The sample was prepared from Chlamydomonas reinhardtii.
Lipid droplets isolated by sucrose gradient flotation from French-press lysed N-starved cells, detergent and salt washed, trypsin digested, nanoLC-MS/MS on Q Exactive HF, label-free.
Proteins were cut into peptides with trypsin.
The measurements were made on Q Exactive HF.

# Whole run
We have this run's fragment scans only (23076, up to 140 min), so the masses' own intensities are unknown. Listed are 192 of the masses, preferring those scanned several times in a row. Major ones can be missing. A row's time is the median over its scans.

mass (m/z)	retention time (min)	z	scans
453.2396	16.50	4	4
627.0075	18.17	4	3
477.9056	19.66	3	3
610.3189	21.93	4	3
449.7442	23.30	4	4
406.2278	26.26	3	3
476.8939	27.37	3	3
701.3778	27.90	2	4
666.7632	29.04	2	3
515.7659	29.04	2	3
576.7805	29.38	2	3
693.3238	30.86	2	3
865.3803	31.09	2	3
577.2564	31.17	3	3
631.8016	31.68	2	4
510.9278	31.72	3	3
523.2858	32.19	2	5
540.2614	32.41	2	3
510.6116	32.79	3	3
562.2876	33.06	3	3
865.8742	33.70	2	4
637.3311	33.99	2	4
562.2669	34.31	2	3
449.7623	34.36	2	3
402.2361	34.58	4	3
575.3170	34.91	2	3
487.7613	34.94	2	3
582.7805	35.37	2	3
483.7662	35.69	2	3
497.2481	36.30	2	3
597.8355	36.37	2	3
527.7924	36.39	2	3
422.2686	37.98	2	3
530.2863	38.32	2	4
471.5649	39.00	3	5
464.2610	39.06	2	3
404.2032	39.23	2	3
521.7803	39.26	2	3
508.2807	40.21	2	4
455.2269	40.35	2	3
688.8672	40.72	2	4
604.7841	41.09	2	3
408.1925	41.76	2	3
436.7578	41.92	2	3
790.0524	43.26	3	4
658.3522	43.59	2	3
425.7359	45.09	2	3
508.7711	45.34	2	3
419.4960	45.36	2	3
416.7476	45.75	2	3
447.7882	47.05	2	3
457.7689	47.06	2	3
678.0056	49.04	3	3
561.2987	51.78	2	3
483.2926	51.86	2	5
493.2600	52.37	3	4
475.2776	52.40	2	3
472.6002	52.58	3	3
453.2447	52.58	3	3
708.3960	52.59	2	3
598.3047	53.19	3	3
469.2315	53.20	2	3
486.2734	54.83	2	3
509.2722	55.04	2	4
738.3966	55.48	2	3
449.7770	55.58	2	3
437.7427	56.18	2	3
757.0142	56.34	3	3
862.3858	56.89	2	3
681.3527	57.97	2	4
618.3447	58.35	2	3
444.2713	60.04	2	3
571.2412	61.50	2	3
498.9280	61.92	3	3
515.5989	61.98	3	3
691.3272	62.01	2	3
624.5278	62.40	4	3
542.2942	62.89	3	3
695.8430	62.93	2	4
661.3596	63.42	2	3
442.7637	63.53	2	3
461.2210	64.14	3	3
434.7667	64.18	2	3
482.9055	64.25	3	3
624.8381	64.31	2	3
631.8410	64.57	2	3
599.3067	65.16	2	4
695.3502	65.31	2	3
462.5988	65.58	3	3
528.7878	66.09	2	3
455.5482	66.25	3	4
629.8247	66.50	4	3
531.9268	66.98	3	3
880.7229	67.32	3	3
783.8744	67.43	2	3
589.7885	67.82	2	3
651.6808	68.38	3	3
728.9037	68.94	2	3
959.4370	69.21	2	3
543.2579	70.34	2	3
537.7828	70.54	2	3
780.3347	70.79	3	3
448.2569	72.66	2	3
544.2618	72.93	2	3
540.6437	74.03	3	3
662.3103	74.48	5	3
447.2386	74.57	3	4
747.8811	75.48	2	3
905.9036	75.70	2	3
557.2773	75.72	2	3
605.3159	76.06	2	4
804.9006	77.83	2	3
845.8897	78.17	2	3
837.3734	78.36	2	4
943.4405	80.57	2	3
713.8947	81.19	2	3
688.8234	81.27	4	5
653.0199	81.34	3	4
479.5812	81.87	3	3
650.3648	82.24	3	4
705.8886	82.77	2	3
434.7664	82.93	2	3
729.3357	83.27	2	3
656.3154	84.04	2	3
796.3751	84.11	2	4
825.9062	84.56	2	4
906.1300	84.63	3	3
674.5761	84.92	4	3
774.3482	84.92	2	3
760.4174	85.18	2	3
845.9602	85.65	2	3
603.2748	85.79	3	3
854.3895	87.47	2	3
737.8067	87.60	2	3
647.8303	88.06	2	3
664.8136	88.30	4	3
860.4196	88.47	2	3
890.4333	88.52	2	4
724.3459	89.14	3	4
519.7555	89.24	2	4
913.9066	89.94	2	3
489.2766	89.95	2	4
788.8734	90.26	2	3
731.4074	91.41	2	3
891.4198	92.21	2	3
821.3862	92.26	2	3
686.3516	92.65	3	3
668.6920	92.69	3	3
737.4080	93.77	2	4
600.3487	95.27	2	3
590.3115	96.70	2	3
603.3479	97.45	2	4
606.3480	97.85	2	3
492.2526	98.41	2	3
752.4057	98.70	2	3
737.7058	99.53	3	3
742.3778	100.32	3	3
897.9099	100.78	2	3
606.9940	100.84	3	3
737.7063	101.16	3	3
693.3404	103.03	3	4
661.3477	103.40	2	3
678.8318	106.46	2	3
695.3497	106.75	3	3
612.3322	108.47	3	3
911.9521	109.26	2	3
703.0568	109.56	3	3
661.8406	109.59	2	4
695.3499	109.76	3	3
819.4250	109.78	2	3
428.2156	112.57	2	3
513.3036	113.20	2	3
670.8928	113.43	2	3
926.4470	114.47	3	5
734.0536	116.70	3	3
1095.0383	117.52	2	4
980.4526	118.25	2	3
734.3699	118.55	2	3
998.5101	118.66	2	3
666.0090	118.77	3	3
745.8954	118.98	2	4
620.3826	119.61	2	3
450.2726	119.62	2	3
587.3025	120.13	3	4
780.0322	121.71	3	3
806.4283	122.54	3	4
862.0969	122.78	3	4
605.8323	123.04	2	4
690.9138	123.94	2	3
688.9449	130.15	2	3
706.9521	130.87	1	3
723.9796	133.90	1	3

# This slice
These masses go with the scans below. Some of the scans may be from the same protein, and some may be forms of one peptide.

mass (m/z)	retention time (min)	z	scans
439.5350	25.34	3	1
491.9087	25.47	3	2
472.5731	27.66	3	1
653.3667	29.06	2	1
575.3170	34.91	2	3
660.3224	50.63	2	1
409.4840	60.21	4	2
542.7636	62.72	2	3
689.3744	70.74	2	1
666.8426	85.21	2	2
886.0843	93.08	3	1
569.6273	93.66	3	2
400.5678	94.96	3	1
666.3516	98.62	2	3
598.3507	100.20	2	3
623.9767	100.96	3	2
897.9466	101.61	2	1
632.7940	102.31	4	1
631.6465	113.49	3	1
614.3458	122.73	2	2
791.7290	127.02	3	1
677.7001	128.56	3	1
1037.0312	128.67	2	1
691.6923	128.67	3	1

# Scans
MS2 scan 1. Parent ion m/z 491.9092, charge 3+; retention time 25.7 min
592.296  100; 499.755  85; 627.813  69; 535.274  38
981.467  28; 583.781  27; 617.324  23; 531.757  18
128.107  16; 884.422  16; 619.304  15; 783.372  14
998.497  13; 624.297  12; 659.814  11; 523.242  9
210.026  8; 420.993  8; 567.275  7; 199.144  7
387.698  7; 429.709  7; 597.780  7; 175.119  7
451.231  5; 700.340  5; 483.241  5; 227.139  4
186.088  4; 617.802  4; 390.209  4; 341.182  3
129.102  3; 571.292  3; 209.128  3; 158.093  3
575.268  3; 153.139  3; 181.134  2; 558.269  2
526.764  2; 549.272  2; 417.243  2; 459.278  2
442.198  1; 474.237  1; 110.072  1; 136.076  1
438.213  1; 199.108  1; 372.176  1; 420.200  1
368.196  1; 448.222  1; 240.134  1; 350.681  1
Assignments: y1+ = 175.119, y3+ = 459.278, y8++ = 531.757, y9++ = 567.275, y10++ = 624.297, y11++ = 659.814, b2+ = 227.139, b3+ = 341.182, y1-NH3+ = 158.093, y4-NH3+ = 571.292, y5-NH3+ = 700.340, y8-CH4SO++ = 499.755, y8-NH3++ = 523.242, y9-CH4SO++ = 535.274, y9-H2O++ = 558.269, y10-CH4SO++ = 592.296, y11-CH4SO++ = 627.813, b2-H2O+ = 209.128, a1+ = 128.107, a2+ = 199.144
ID: (ac)-LANAPTM(ox)EEQRR
Reliability: probable, 85%
Not ruled out: another sequence or form (outside chance, 15%)
Protein: Betaine lipid synthase (BTA1, Q6DN05)

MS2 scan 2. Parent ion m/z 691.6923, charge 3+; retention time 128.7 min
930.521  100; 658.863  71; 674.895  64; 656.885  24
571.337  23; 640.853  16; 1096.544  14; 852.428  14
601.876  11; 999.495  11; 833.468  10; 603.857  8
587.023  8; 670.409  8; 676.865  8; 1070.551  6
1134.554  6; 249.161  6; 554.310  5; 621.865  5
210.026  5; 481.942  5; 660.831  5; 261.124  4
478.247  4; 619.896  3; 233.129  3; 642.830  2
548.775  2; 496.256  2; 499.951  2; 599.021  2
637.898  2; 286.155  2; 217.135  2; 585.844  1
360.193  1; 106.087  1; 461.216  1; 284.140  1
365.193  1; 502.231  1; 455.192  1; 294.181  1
Assignments: y4+ = 571.337, y5+ = 670.409, y6+ = 833.468, y7+ = 930.521, b2+ = 286.155, y4-NH3+ = 554.310, internal PYV = 360.193
ID: VWEQNTQGSIPYVPWLR
Reliability: probable, 90%
Protein: Betaine lipid synthase (BTA1, Q6DN05)

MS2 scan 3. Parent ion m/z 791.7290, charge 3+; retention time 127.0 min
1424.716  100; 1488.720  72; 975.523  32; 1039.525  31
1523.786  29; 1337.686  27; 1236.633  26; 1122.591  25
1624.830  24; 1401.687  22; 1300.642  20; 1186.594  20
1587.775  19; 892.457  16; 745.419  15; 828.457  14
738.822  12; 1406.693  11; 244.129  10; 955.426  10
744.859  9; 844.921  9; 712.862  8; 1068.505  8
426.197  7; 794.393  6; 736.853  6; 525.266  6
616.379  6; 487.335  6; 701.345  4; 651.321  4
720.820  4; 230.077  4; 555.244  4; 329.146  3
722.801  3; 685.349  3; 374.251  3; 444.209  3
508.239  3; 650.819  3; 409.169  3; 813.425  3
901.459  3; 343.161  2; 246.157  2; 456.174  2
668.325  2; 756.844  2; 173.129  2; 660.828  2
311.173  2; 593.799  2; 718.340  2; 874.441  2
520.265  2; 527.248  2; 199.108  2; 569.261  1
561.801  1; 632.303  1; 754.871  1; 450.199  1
Assignments: y2+ = 246.157, y3+ = 374.251, y4+ = 487.335, y5+ = 616.379, y6+ = 745.419, y7+ = 892.457, y8+ = 1039.525, y8++ = 520.265, y9+ = 1186.594, y9++ = 593.799, y10+ = 1300.642, y10++ = 650.819, y11+ = 1401.687, y11++ = 701.345, y12+ = 1488.720, y12++ = 744.859, y13+ = 1587.775, y13++ = 794.393, y14++ = 844.921, y15++ = 901.459, b3+ = 244.129, b7+ = 685.349, y7-CH4SO+ = 828.457, y7-H2O+ = 874.441, y8-CH4SO+ = 975.523, y9-CH4SO+ = 1122.591, y9-CH4SO++ = 561.801, y10-CH4SO+ = 1236.633, y11-CH4SO+ = 1337.686, y12-CH4SO+ = 1424.716, y12-CH4SO++ = 712.862, y13-CH4SO+ = 1523.786, y14-CH4SO+ = 1624.830, b6-NH3+ = 555.244, b7-NH3+ = 668.325, internal DN = 230.077, internal VDN = 329.146, internal DNL = 343.161, internal DNLT = 444.209, internal STNF = 450.199, y10++ iso1 = 651.321
ID: SGVVDNLTVSTNFFM(ox)EELKAR
Reliability: secure, 99%
Protein: Betaine lipid synthase (BTA1, Q6DN05)

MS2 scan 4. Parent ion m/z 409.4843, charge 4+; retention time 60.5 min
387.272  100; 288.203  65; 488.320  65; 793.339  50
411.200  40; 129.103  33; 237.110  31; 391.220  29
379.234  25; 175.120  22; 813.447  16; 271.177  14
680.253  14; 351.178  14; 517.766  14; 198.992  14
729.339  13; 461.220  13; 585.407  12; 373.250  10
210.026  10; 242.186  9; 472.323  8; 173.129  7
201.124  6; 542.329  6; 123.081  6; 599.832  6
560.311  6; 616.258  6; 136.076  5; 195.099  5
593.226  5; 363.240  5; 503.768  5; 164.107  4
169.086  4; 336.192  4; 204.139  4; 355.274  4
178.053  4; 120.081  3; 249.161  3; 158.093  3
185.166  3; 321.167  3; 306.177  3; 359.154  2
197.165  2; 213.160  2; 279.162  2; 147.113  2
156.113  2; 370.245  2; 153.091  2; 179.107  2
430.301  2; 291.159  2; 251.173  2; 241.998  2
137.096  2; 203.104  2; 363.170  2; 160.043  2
Assignments: y1+ = 175.120, y2+ = 288.203, y3+ = 387.272, y4+ = 488.320, b2+ = 242.186, b3+ = 355.274, b9++ = 517.766, y1-NH3+ = 158.093, y2-NH3+ = 271.177, y3-NH3+ = 370.245, y7-H2O+ = 813.447, internal LS-CO = 173.129, internal VL-CO = 185.166, internal LS = 201.124, internal VL = 213.160, internal SM(ox)K = 363.170
ID: LKLSSM(ox)KDDLTVLR
Reliability: secure, 99%
Protein: Betaine lipid synthase (BTA1, Q6DN05)

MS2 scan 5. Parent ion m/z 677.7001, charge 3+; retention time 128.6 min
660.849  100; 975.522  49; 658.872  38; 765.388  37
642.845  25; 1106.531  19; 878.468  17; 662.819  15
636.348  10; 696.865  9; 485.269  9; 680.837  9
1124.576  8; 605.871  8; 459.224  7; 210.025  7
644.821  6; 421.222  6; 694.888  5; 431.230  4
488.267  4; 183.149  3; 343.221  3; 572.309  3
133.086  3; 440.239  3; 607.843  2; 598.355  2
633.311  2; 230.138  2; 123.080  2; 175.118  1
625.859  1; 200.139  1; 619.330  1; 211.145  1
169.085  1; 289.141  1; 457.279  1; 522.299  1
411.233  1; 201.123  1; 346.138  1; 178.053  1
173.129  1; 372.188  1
Assignments: y1+ = 175.118, y4+ = 522.299, y5+ = 636.348, y6+ = 765.388, y7+ = 878.468, y8+ = 975.522, y8++ = 488.267, b3+ = 346.138, b4+ = 459.224, b5+ = 572.309, y5-NH3+ = 619.330, y7-NH3++ = 431.230, internal KADG = 372.188
ID: (pyro)-QYALIKADGIPIENYIAR
Reliability: secure, 99%
Protein: Betaine lipid synthase (BTA1, Q6DN05)

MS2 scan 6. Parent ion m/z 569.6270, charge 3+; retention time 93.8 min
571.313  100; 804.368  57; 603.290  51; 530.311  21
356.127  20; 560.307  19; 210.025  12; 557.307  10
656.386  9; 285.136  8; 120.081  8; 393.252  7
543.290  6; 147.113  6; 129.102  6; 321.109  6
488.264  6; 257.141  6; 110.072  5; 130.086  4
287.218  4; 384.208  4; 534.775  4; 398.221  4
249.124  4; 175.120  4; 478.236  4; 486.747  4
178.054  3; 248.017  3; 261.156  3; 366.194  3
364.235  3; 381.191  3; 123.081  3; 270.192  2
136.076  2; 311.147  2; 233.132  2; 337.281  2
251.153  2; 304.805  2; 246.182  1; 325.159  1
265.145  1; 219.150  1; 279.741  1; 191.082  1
Assignments: y1+ = 147.113, y2+ = 246.182, y3+ = 393.252, y4+ = 530.311, b2+ = 270.192, b3+ = 488.264, b4+ = 603.290, b6+ = 804.368, y1-H2O+ = 129.102, y1-NH3+ = 130.086, internal LIH = 364.235, internal HFV = 384.208, internal IHF = 398.221, imm H = 110.072, imm F = 120.081
ID: RLW(diox)DSNM(ox)LIHFVK
Reliability: probable, 90%
Protein: Betaine lipid synthase (BTA1, Q6DN05)

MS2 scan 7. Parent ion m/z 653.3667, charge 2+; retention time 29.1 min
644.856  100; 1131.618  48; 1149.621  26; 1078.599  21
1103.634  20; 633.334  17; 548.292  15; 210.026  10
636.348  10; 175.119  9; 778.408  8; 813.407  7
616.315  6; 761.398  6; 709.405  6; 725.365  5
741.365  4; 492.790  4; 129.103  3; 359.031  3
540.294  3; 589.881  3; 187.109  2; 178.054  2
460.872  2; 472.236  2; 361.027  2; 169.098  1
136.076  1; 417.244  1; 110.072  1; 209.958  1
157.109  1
Assignments: y1+ = 175.119, y3+ = 417.244, y8+ = 1078.599, y9+ = 1149.621, b5+ = 633.334, b6+ = 761.398, b9+ = 1131.618, y1-H2O+ = 157.109, b5-NH3+ = 616.315, b8-H2O++ = 492.790, precursor-NH3++ = 644.856, imm Y = 136.076
ID: RAYLEQKLER
Reliability: secure, 99%
Protein: Betaine lipid synthase (BTA1, Q6DN05)

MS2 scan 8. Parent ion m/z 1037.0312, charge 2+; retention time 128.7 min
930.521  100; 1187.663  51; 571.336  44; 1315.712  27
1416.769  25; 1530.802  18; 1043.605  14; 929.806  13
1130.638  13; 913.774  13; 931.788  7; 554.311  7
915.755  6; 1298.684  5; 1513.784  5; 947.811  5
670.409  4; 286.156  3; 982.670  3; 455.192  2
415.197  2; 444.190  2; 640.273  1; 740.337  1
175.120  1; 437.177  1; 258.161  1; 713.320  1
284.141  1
The same neutral mass as scan 2, at another charge and at about the same time. Recurring here: that scan's b2+, y4+, y5+ and y7+.
Assignments: y1+ = 175.120, y4+ = 571.336, y5+ = 670.409, y7+ = 930.521, y8+ = 1043.605, y9+ = 1130.638, y10+ = 1187.663, y11+ = 1315.712, y12+ = 1416.769, y13+ = 1530.802, b2+ = 286.156, b3+ = 415.197, y4-NH3+ = 554.311, y11-NH3+ = 1298.684, y13-NH3+ = 1513.784, b5-NH3+ = 640.273, b6-H2O+ = 740.337, a2+ = 258.161, internal PW = 284.141, internal WEQ = 444.190
ID: VWEQNTQGSIPYVPWLR
Reliability: secure, 99%
Protein: Betaine lipid synthase (BTA1, Q6DN05)

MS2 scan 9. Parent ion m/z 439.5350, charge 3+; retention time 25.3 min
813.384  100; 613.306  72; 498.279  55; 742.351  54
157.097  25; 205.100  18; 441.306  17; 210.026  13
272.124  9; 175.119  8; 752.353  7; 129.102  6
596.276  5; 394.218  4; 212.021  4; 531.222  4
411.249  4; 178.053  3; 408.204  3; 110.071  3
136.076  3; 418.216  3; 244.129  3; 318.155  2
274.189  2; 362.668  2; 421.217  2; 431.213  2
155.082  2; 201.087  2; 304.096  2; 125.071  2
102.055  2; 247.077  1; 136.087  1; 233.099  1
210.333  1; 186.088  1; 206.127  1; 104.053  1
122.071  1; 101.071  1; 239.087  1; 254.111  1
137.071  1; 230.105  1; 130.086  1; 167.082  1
Assignments: y1+ = 175.119, y2+ = 274.189, y3+ = 411.249, y3++ = 206.127, y4+ = 498.279, y5+ = 613.306, y6+ = 742.351, y7+ = 813.384, b2+ = 233.099, y3-NH3+ = 394.218, y5-NH3+ = 596.276, y6-H2O++ = 362.668, a2+ = 205.100, internal GV-CO = 129.102, internal GV = 157.097, internal AE = 201.087, internal MD = 247.077, internal DGV = 272.124, internal MDG = 304.096, imm E = 102.055, imm M = 104.053, imm H = 110.071
ID: TMDGVAEN(deam)SHVR
Reliability: secure, 99%
Protein: Betaine lipid synthase (BTA1, Q6DN05)

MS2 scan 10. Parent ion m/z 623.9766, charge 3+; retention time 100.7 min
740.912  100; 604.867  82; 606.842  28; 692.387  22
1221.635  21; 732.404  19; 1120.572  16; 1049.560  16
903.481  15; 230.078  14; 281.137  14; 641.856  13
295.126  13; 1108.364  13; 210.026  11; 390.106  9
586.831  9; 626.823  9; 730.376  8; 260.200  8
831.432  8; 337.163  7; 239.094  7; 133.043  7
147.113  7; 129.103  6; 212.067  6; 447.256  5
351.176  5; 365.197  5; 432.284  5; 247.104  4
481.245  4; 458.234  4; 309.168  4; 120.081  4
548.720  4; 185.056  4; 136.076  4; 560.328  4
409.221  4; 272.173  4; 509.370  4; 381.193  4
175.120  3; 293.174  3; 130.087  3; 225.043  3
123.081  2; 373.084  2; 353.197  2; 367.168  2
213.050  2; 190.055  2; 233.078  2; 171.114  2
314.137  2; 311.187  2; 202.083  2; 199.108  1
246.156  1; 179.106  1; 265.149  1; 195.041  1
Assignments: y1+ = 147.113, y2+ = 260.200, y4+ = 432.284, y10++ = 560.328, y11++ = 641.856, y12++ = 692.387, y13++ = 740.912, b2+ = 230.078, b3+ = 390.106, y1-H2O+ = 129.103, y1-NH3+ = 130.087, y13-NH3++ = 732.404, b2-H2O+ = 212.067, b2-NH3+ = 213.050, b3-NH3+ = 373.084, a2+ = 202.083, imm F = 120.081, imm C(cam) = 133.043, imm Y = 136.076
ID: DNC(cam)PTYLREAAFATLK
Reliability: secure, 99%
Protein: Betaine lipid synthase (BTA1, Q6DN05)

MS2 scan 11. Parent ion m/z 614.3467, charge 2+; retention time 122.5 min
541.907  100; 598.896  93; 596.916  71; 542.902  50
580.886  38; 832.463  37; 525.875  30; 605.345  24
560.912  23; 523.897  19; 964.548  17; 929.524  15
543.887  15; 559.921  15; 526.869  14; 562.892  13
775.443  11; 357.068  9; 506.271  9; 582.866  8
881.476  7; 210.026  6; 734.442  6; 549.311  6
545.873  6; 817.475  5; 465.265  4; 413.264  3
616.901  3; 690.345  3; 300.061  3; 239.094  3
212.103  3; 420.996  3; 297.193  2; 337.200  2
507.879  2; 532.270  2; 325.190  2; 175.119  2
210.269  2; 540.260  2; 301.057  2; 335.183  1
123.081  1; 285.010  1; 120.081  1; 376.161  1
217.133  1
Assignments: y1+ = 175.119, y3+ = 506.271, y4+ = 605.345, y6+ = 775.443, y7+ = 832.463, y8+ = 929.524, y8++ = 465.265, y2-NH3+ = 376.161
ID: QVAPGGIVIW(diox)R
Reliability: uncertain, 40%
Not ruled out: another sequence or form (uncertain, 60%)
Protein: Betaine lipid synthase (BTA1, Q6DN05), if the peptide is right

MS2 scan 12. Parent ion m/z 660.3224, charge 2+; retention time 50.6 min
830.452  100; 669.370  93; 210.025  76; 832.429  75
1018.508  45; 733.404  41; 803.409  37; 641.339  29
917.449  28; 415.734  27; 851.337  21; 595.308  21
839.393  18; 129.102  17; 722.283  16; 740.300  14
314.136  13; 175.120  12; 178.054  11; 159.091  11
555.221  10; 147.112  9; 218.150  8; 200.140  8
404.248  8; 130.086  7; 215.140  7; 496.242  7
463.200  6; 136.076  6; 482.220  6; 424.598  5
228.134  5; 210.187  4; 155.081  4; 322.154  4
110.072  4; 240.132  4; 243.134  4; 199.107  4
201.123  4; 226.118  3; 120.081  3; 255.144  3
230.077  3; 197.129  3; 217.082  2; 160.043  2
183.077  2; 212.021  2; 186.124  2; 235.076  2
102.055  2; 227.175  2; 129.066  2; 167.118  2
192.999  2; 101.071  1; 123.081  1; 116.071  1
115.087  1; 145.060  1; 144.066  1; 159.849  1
Assignments: no ion series assigned
ID: not identified

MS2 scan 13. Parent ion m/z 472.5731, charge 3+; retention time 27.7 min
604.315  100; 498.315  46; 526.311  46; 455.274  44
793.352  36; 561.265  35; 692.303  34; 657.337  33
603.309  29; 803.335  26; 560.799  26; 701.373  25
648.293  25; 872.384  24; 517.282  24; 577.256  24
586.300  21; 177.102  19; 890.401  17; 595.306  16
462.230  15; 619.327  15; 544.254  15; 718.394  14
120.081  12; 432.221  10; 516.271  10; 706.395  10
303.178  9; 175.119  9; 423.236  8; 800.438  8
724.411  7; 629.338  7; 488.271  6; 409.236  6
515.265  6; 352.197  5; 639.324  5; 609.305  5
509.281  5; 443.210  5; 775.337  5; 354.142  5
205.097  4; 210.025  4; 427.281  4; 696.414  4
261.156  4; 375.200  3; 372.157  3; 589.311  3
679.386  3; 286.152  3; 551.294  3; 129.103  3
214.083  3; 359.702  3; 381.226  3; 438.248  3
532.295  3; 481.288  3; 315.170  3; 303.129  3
Assignments: y1+ = 175.119, y2+ = 303.178, y3+ = 432.221, y4+ = 561.265, y5+ = 692.303, y6+ = 793.352, y7+ = 890.401, b4+ = 455.274, b5+ = 526.311, b7+ = 724.411, y2-NH3+ = 286.152, y6-H2O+ = 775.337, b4-NH3+ = 438.248, b5-NH3+ = 509.281, b7-H2O+ = 706.395, a4+ = 427.281, a5+ = 498.315, a7+ = 696.414
ID: RLANAPTMEEQR
Reliability: secure, 99%
Protein: Betaine lipid synthase (BTA1, Q6DN05)

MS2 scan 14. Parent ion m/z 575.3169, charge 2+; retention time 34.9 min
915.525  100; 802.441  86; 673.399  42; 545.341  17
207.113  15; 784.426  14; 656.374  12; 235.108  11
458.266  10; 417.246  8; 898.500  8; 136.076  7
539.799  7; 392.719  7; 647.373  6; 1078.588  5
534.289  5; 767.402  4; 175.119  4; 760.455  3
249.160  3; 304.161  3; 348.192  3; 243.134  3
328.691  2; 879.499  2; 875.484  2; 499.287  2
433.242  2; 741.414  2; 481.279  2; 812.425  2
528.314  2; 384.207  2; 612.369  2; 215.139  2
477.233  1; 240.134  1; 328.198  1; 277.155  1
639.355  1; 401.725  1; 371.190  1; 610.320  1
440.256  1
Compared with scan 7, this peptide measures about 156.10 Da lighter. Recurring here: scan 7's y1+, y3+ and y8+. Shifted by that mass: that scan's b5+ to 477.233 (b4+ here).
Assignments: y1+ = 175.119, y2+ = 304.161, y3+ = 417.246, y4+ = 545.341, y5+ = 673.399, y6+ = 802.441, y6++ = 401.725, y7+ = 915.525, y7++ = 458.266, y8+ = 1078.588, y8++ = 539.799, b2+ = 235.108, b3+ = 348.192, b4+ = 477.233, y4-NH3+ = 528.314, y5-NH3+ = 656.374, y5-H2O++ = 328.198, y5-NH3++ = 328.691, y6-H2O+ = 784.426, y6-H2O++ = 392.719, y7-NH3+ = 898.500, a2+ = 207.113, internal LE-CO = 215.139, internal LE = 243.134, internal YL-CO = 249.160, internal YL = 277.155, internal LEQ = 371.190, internal LEQK = 499.287, imm Y = 136.076
ID: AYLEQKLER
Reliability: secure, 99%
Protein: Betaine lipid synthase (BTA1, Q6DN05)

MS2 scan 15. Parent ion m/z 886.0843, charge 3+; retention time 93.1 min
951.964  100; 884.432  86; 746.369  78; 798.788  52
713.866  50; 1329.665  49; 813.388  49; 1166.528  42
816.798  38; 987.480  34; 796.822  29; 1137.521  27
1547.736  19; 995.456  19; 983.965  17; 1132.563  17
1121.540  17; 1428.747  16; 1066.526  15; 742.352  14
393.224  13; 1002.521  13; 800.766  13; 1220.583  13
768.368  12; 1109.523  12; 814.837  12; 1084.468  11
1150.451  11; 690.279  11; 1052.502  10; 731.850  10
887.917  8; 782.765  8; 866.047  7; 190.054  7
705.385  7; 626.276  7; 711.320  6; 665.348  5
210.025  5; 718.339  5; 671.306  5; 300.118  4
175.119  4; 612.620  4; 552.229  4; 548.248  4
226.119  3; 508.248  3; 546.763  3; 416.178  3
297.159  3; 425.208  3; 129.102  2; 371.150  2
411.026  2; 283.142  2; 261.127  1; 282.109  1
Assignments: y1+ = 175.119, y3+ = 393.224, y4+ = 508.248, y5+ = 671.306, y6+ = 742.352, y7+ = 813.388, y8+ = 884.432, y10+ = 1109.523, y19++ = 1052.502, b4+ = 416.178, b14+ = 1547.736, y9-NH3+ = 995.456, y10-NH3++ = 546.763, b3-H2O+ = 283.142
ID: KGDDHAARLESFYGPQAAAYDAFR
Reliability: probable, 90%
Protein: Betaine lipid synthase (BTA1, Q6DN05)

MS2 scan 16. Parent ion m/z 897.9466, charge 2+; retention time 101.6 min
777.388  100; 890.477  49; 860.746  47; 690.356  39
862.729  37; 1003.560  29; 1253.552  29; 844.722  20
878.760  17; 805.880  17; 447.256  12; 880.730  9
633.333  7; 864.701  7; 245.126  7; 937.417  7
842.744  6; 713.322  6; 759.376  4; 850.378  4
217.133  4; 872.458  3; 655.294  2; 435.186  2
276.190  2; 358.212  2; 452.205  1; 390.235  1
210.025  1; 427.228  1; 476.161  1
Assignments: y3+ = 452.205, y5+ = 713.322, y6+ = 850.378, y7+ = 937.417, y10+ = 1253.552, y13++ = 805.880, y3-NH3+ = 435.186
ID: LAPFLSQTSHNFW(diox)SK
Reliability: uncertain, 40%
Not ruled out: another sequence or form (uncertain, 60%)
Protein: Betaine lipid synthase (BTA1, Q6DN05), if the peptide is right

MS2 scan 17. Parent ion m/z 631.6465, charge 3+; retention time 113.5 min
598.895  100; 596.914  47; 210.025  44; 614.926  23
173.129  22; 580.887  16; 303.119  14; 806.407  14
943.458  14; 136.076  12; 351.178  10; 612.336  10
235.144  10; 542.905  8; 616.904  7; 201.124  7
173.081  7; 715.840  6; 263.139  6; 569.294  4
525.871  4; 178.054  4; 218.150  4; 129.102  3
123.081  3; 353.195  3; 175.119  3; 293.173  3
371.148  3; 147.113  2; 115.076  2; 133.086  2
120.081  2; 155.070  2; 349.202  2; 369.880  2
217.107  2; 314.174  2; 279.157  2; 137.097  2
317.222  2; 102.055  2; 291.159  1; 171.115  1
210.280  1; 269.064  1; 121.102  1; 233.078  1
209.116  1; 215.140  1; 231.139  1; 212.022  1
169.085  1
Assignments: y1+ = 147.113, y2+ = 218.150, y3+ = 317.222, y7+ = 806.407, y8+ = 943.458, y12++ = 715.840, b2+ = 201.124, y1-H2O+ = 129.102, a2+ = 173.129, imm E = 102.055, imm Y = 136.076
ID: SIYVVDLC(cam)HSLC(cam)EVAK
Reliability: probable, 90%
Protein: Betaine lipid synthase (BTA1, Q6DN05)

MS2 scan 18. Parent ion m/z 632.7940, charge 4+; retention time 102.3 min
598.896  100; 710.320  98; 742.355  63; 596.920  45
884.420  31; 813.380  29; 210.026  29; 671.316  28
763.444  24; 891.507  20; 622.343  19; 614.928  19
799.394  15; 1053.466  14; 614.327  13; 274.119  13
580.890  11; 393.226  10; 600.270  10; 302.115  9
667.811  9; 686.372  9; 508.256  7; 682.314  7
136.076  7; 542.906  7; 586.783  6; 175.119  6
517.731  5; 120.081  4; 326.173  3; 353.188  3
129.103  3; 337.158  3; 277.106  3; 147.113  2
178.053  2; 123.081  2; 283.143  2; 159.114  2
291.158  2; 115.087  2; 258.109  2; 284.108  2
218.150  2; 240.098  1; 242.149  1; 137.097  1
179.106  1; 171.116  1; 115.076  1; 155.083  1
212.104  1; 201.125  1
Relative to scan 15, this peptide measures about 128.08 Da lighter. The peaks in common include scan 15's y1+, y3+, y4+, y5+, y6+, y7+ and y8+.
Assignments: y1+ = 175.119, y3+ = 393.226, y4+ = 508.256, y5+ = 671.316, y6+ = 742.355, y7+ = 813.380, y8+ = 884.420, b6++ = 284.108, b11++ = 600.270, b13++ = 710.320, b10-H2O++ = 517.731, internal GP = 155.083, imm F = 120.081, imm Y = 136.076
ID: GDDHAARLESFYGPQAAAYDAFR
Reliability: probable, 90%
Protein: Betaine lipid synthase (BTA1, Q6DN05)

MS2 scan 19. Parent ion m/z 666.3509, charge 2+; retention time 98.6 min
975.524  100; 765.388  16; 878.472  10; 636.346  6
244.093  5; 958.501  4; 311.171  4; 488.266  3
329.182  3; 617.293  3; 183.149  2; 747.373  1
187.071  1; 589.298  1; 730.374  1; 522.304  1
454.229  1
Compared with scan 5, the neutral mass is about 699.39 Da lighter. Recurring here: scan 5's y4+, y5+, y6+, y7+, y8+ and y8++.
Assignments: y4+ = 522.304, y5+ = 636.346, y6+ = 765.388, y7+ = 878.472, y8+ = 975.524, y8++ = 488.266, b2+ = 187.071, b3+ = 244.093, b5+ = 454.229, y6-H2O+ = 747.373, y8-NH3+ = 958.501, internal PIENY = 617.293, internal PIENYI = 730.374
ID: ADGIPIENYIAR
Reliability: secure, 99%
Protein: Betaine lipid synthase (BTA1, Q6DN05)

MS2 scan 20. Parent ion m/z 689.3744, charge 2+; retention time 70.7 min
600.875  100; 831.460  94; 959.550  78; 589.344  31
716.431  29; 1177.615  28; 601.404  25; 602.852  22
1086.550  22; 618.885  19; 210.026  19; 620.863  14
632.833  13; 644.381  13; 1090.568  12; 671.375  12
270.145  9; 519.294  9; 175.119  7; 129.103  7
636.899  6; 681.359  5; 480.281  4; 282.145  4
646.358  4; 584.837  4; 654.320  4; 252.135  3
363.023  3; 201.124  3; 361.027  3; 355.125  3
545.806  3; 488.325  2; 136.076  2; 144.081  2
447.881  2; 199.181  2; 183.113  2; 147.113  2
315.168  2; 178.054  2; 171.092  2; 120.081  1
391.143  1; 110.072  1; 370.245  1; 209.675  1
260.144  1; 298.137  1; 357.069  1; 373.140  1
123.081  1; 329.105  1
Assignments: y1+ = 175.119, y4+ = 488.325, y5+ = 601.404, y6+ = 716.431, y7+ = 831.460, y8+ = 959.550, y8++ = 480.281, y9++ = 545.806, y11++ = 632.833, b2+ = 201.124, y3-NH3+ = 370.245, b2-H2O+ = 183.113, b3-H2O+ = 270.145, internal MK = 260.144
ID: LSSMKDDLTVLR
Reliability: secure, 99%
Protein: Betaine lipid synthase (BTA1, Q6DN05)

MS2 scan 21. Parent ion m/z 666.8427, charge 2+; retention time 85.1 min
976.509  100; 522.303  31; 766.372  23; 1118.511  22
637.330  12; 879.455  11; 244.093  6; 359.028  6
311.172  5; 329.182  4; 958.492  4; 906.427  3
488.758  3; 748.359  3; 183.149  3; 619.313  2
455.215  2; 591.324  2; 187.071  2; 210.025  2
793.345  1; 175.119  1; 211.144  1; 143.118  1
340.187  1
Compared with scan 19, this peptide measures about 0.98 Da heavier. Shared peaks include scan 19's b2+, b3+ and y4+. Moved by the same mass, divided by the ion's charge: that scan's y5+ to 637.330, y6+ to 766.372, y7+ to 879.455, y8+ to 976.509, y8++ to 488.758.
Assignments: y1+ = 175.119, y4+ = 522.303, y5+ = 637.330, y6+ = 766.372, y7+ = 879.455, y8+ = 976.509, y8++ = 488.758, b2+ = 187.071, b3+ = 244.093, y6-H2O+ = 748.359, y8-H2O+ = 958.492, internal IP-CO = 183.149, internal IP = 211.144, internal PIE = 340.187, internal PIEN(deam) = 455.215
ID: ADGIPIEN(deam)YIAR
Reliability: secure, 99%
Protein: Betaine lipid synthase (BTA1, Q6DN05)

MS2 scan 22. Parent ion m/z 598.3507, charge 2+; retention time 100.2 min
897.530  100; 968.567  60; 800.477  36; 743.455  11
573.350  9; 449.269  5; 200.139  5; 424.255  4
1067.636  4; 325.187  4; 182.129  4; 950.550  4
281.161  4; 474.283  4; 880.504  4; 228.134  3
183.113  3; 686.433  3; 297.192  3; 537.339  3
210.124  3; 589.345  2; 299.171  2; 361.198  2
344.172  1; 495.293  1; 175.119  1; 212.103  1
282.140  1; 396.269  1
Assignments: y1+ = 175.119, y2+ = 361.198, y3+ = 474.283, y4+ = 573.350, y5+ = 686.433, y6+ = 743.455, y7+ = 800.477, y8+ = 897.530, y8++ = 449.269, y9+ = 968.567, y10+ = 1067.636, b2+ = 228.134, b3+ = 299.171, y2-NH3+ = 344.172, y8-NH3+ = 880.504, b2-H2O+ = 210.124, b3-H2O+ = 281.161, a2+ = 200.139, precursor-H2O++ = 589.345, internal PGG = 212.103, internal VAPG = 325.187, internal PGGIV = 424.255, internal PGGIVI = 537.339
ID: QVAPGGIVIWR
Reliability: secure, 99%
Protein: Betaine lipid synthase (BTA1, Q6DN05)

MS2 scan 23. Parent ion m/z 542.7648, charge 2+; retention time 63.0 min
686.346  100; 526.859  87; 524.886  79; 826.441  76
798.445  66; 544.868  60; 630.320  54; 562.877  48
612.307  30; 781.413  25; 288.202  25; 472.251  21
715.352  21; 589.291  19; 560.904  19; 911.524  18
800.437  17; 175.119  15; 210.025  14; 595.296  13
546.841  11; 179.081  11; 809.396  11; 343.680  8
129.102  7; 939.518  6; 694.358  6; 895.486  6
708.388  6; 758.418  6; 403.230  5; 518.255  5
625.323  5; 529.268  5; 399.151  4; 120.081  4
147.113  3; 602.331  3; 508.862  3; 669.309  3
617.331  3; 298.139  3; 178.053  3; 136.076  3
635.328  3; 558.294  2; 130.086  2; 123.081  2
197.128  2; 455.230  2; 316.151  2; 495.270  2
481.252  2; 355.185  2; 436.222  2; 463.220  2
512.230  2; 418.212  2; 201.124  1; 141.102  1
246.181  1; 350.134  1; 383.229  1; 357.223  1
Assignments: y1+ = 175.119, y2+ = 288.202, y4+ = 595.296, y5+ = 694.358, y6+ = 809.396, imm F = 120.081
ID: AGFDVRC(triox)IR
Reliability: outside chance, 35%
Not ruled out: another sequence or form (favoured, 65%)
Protein: Betaine lipid synthase (BTA1, Q6DN05), if the peptide is right

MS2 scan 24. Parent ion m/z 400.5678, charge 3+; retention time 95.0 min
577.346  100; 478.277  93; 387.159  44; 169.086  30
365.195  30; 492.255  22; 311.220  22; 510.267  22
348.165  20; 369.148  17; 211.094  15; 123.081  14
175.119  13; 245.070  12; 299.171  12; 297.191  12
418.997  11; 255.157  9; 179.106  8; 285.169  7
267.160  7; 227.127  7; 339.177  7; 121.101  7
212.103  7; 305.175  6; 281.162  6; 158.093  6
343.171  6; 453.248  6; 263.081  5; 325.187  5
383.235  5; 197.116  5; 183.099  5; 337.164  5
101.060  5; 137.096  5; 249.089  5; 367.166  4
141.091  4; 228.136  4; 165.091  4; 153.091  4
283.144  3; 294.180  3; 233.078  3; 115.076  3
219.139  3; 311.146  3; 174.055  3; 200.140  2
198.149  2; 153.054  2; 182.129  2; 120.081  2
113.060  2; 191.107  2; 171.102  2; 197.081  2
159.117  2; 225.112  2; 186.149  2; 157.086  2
Compared with scan 22, the neutral mass is about 3.99 Da heavier. The peaks in common include that scan's b2+, b3+ and y1+. Moved by the same mass: scan 22's y2+ to 365.195, y3+ to 478.277, y4+ to 577.346.
Assignments: y1+ = 175.119, y2+ = 365.195, y2++ = 183.099, y3+ = 478.277, y4+ = 577.346, b2+ = 228.136, b3+ = 299.171, b5+ = 453.248, b6+ = 510.267, y1-NH3+ = 158.093, y2-NH3+ = 348.165, b3-H2O+ = 281.162, b6-H2O+ = 492.255, a2+ = 200.140, internal PGG = 212.103, internal VAPG = 325.187
ID: QVAPGGIVIW(kyn)R
Reliability: probable, 90%
Protein: Betaine lipid synthase (BTA1, Q6DN05)

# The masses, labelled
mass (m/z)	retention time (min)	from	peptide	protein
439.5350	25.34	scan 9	TMDGVAEN(deam)SHVR	BTA1
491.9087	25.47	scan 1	(ac)-LANAPTM(ox)EEQRR	BTA1
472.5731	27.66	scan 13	RLANAPTMEEQR	BTA1
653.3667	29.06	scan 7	RAYLEQKLER	BTA1
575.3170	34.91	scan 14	AYLEQKLER	BTA1
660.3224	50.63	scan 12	unassigned	-
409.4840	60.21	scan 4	LKLSSM(ox)KDDLTVLR	BTA1
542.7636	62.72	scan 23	AGFDVRC(triox)IR (only a guess)	BTA1, if the peptide is right
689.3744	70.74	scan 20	LSSMKDDLTVLR	BTA1
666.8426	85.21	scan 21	ADGIPIEN(deam)YIAR	BTA1
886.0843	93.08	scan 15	KGDDHAARLESFYGPQAAAYDAFR	BTA1
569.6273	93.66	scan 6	RLW(diox)DSNM(ox)LIHFVK	BTA1
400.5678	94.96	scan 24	QVAPGGIVIW(kyn)R	BTA1
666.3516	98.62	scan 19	ADGIPIENYIAR	BTA1
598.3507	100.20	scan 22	QVAPGGIVIWR	BTA1
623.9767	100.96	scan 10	DNC(cam)PTYLREAAFATLK	BTA1
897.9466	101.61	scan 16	LAPFLSQTSHNFW(diox)SK (only a guess)	BTA1, if the peptide is right
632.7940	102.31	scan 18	GDDHAARLESFYGPQAAAYDAFR	BTA1
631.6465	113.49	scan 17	SIYVVDLC(cam)HSLC(cam)EVAK	BTA1
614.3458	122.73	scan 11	QVAPGGIVIW(diox)R (only a guess)	BTA1, if the peptide is right
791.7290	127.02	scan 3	SGVVDNLTVSTNFFM(ox)EELKAR	BTA1
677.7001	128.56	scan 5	(pyro)-QYALIKADGIPIENYIAR	BTA1
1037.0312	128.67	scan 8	VWEQNTQGSIPYVPWLR	BTA1
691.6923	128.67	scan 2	VWEQNTQGSIPYVPWLR	BTA1

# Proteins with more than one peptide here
- Scans 1, 2, 3, 4, 5, 6, 7, 8, 9, 10, 13, 14, 15, 17, 18, 19, 20, 21, 22 and 24: 17 peptides of Betaine lipid synthase (BTA1, Q6DN05). These scans cover residues 22-35, 43-66, 117-132, 234-260, 436-460, 494-523, 540-576 and 605-615 of its 666 residues. Scans 11, 16 and 23 may belong here too.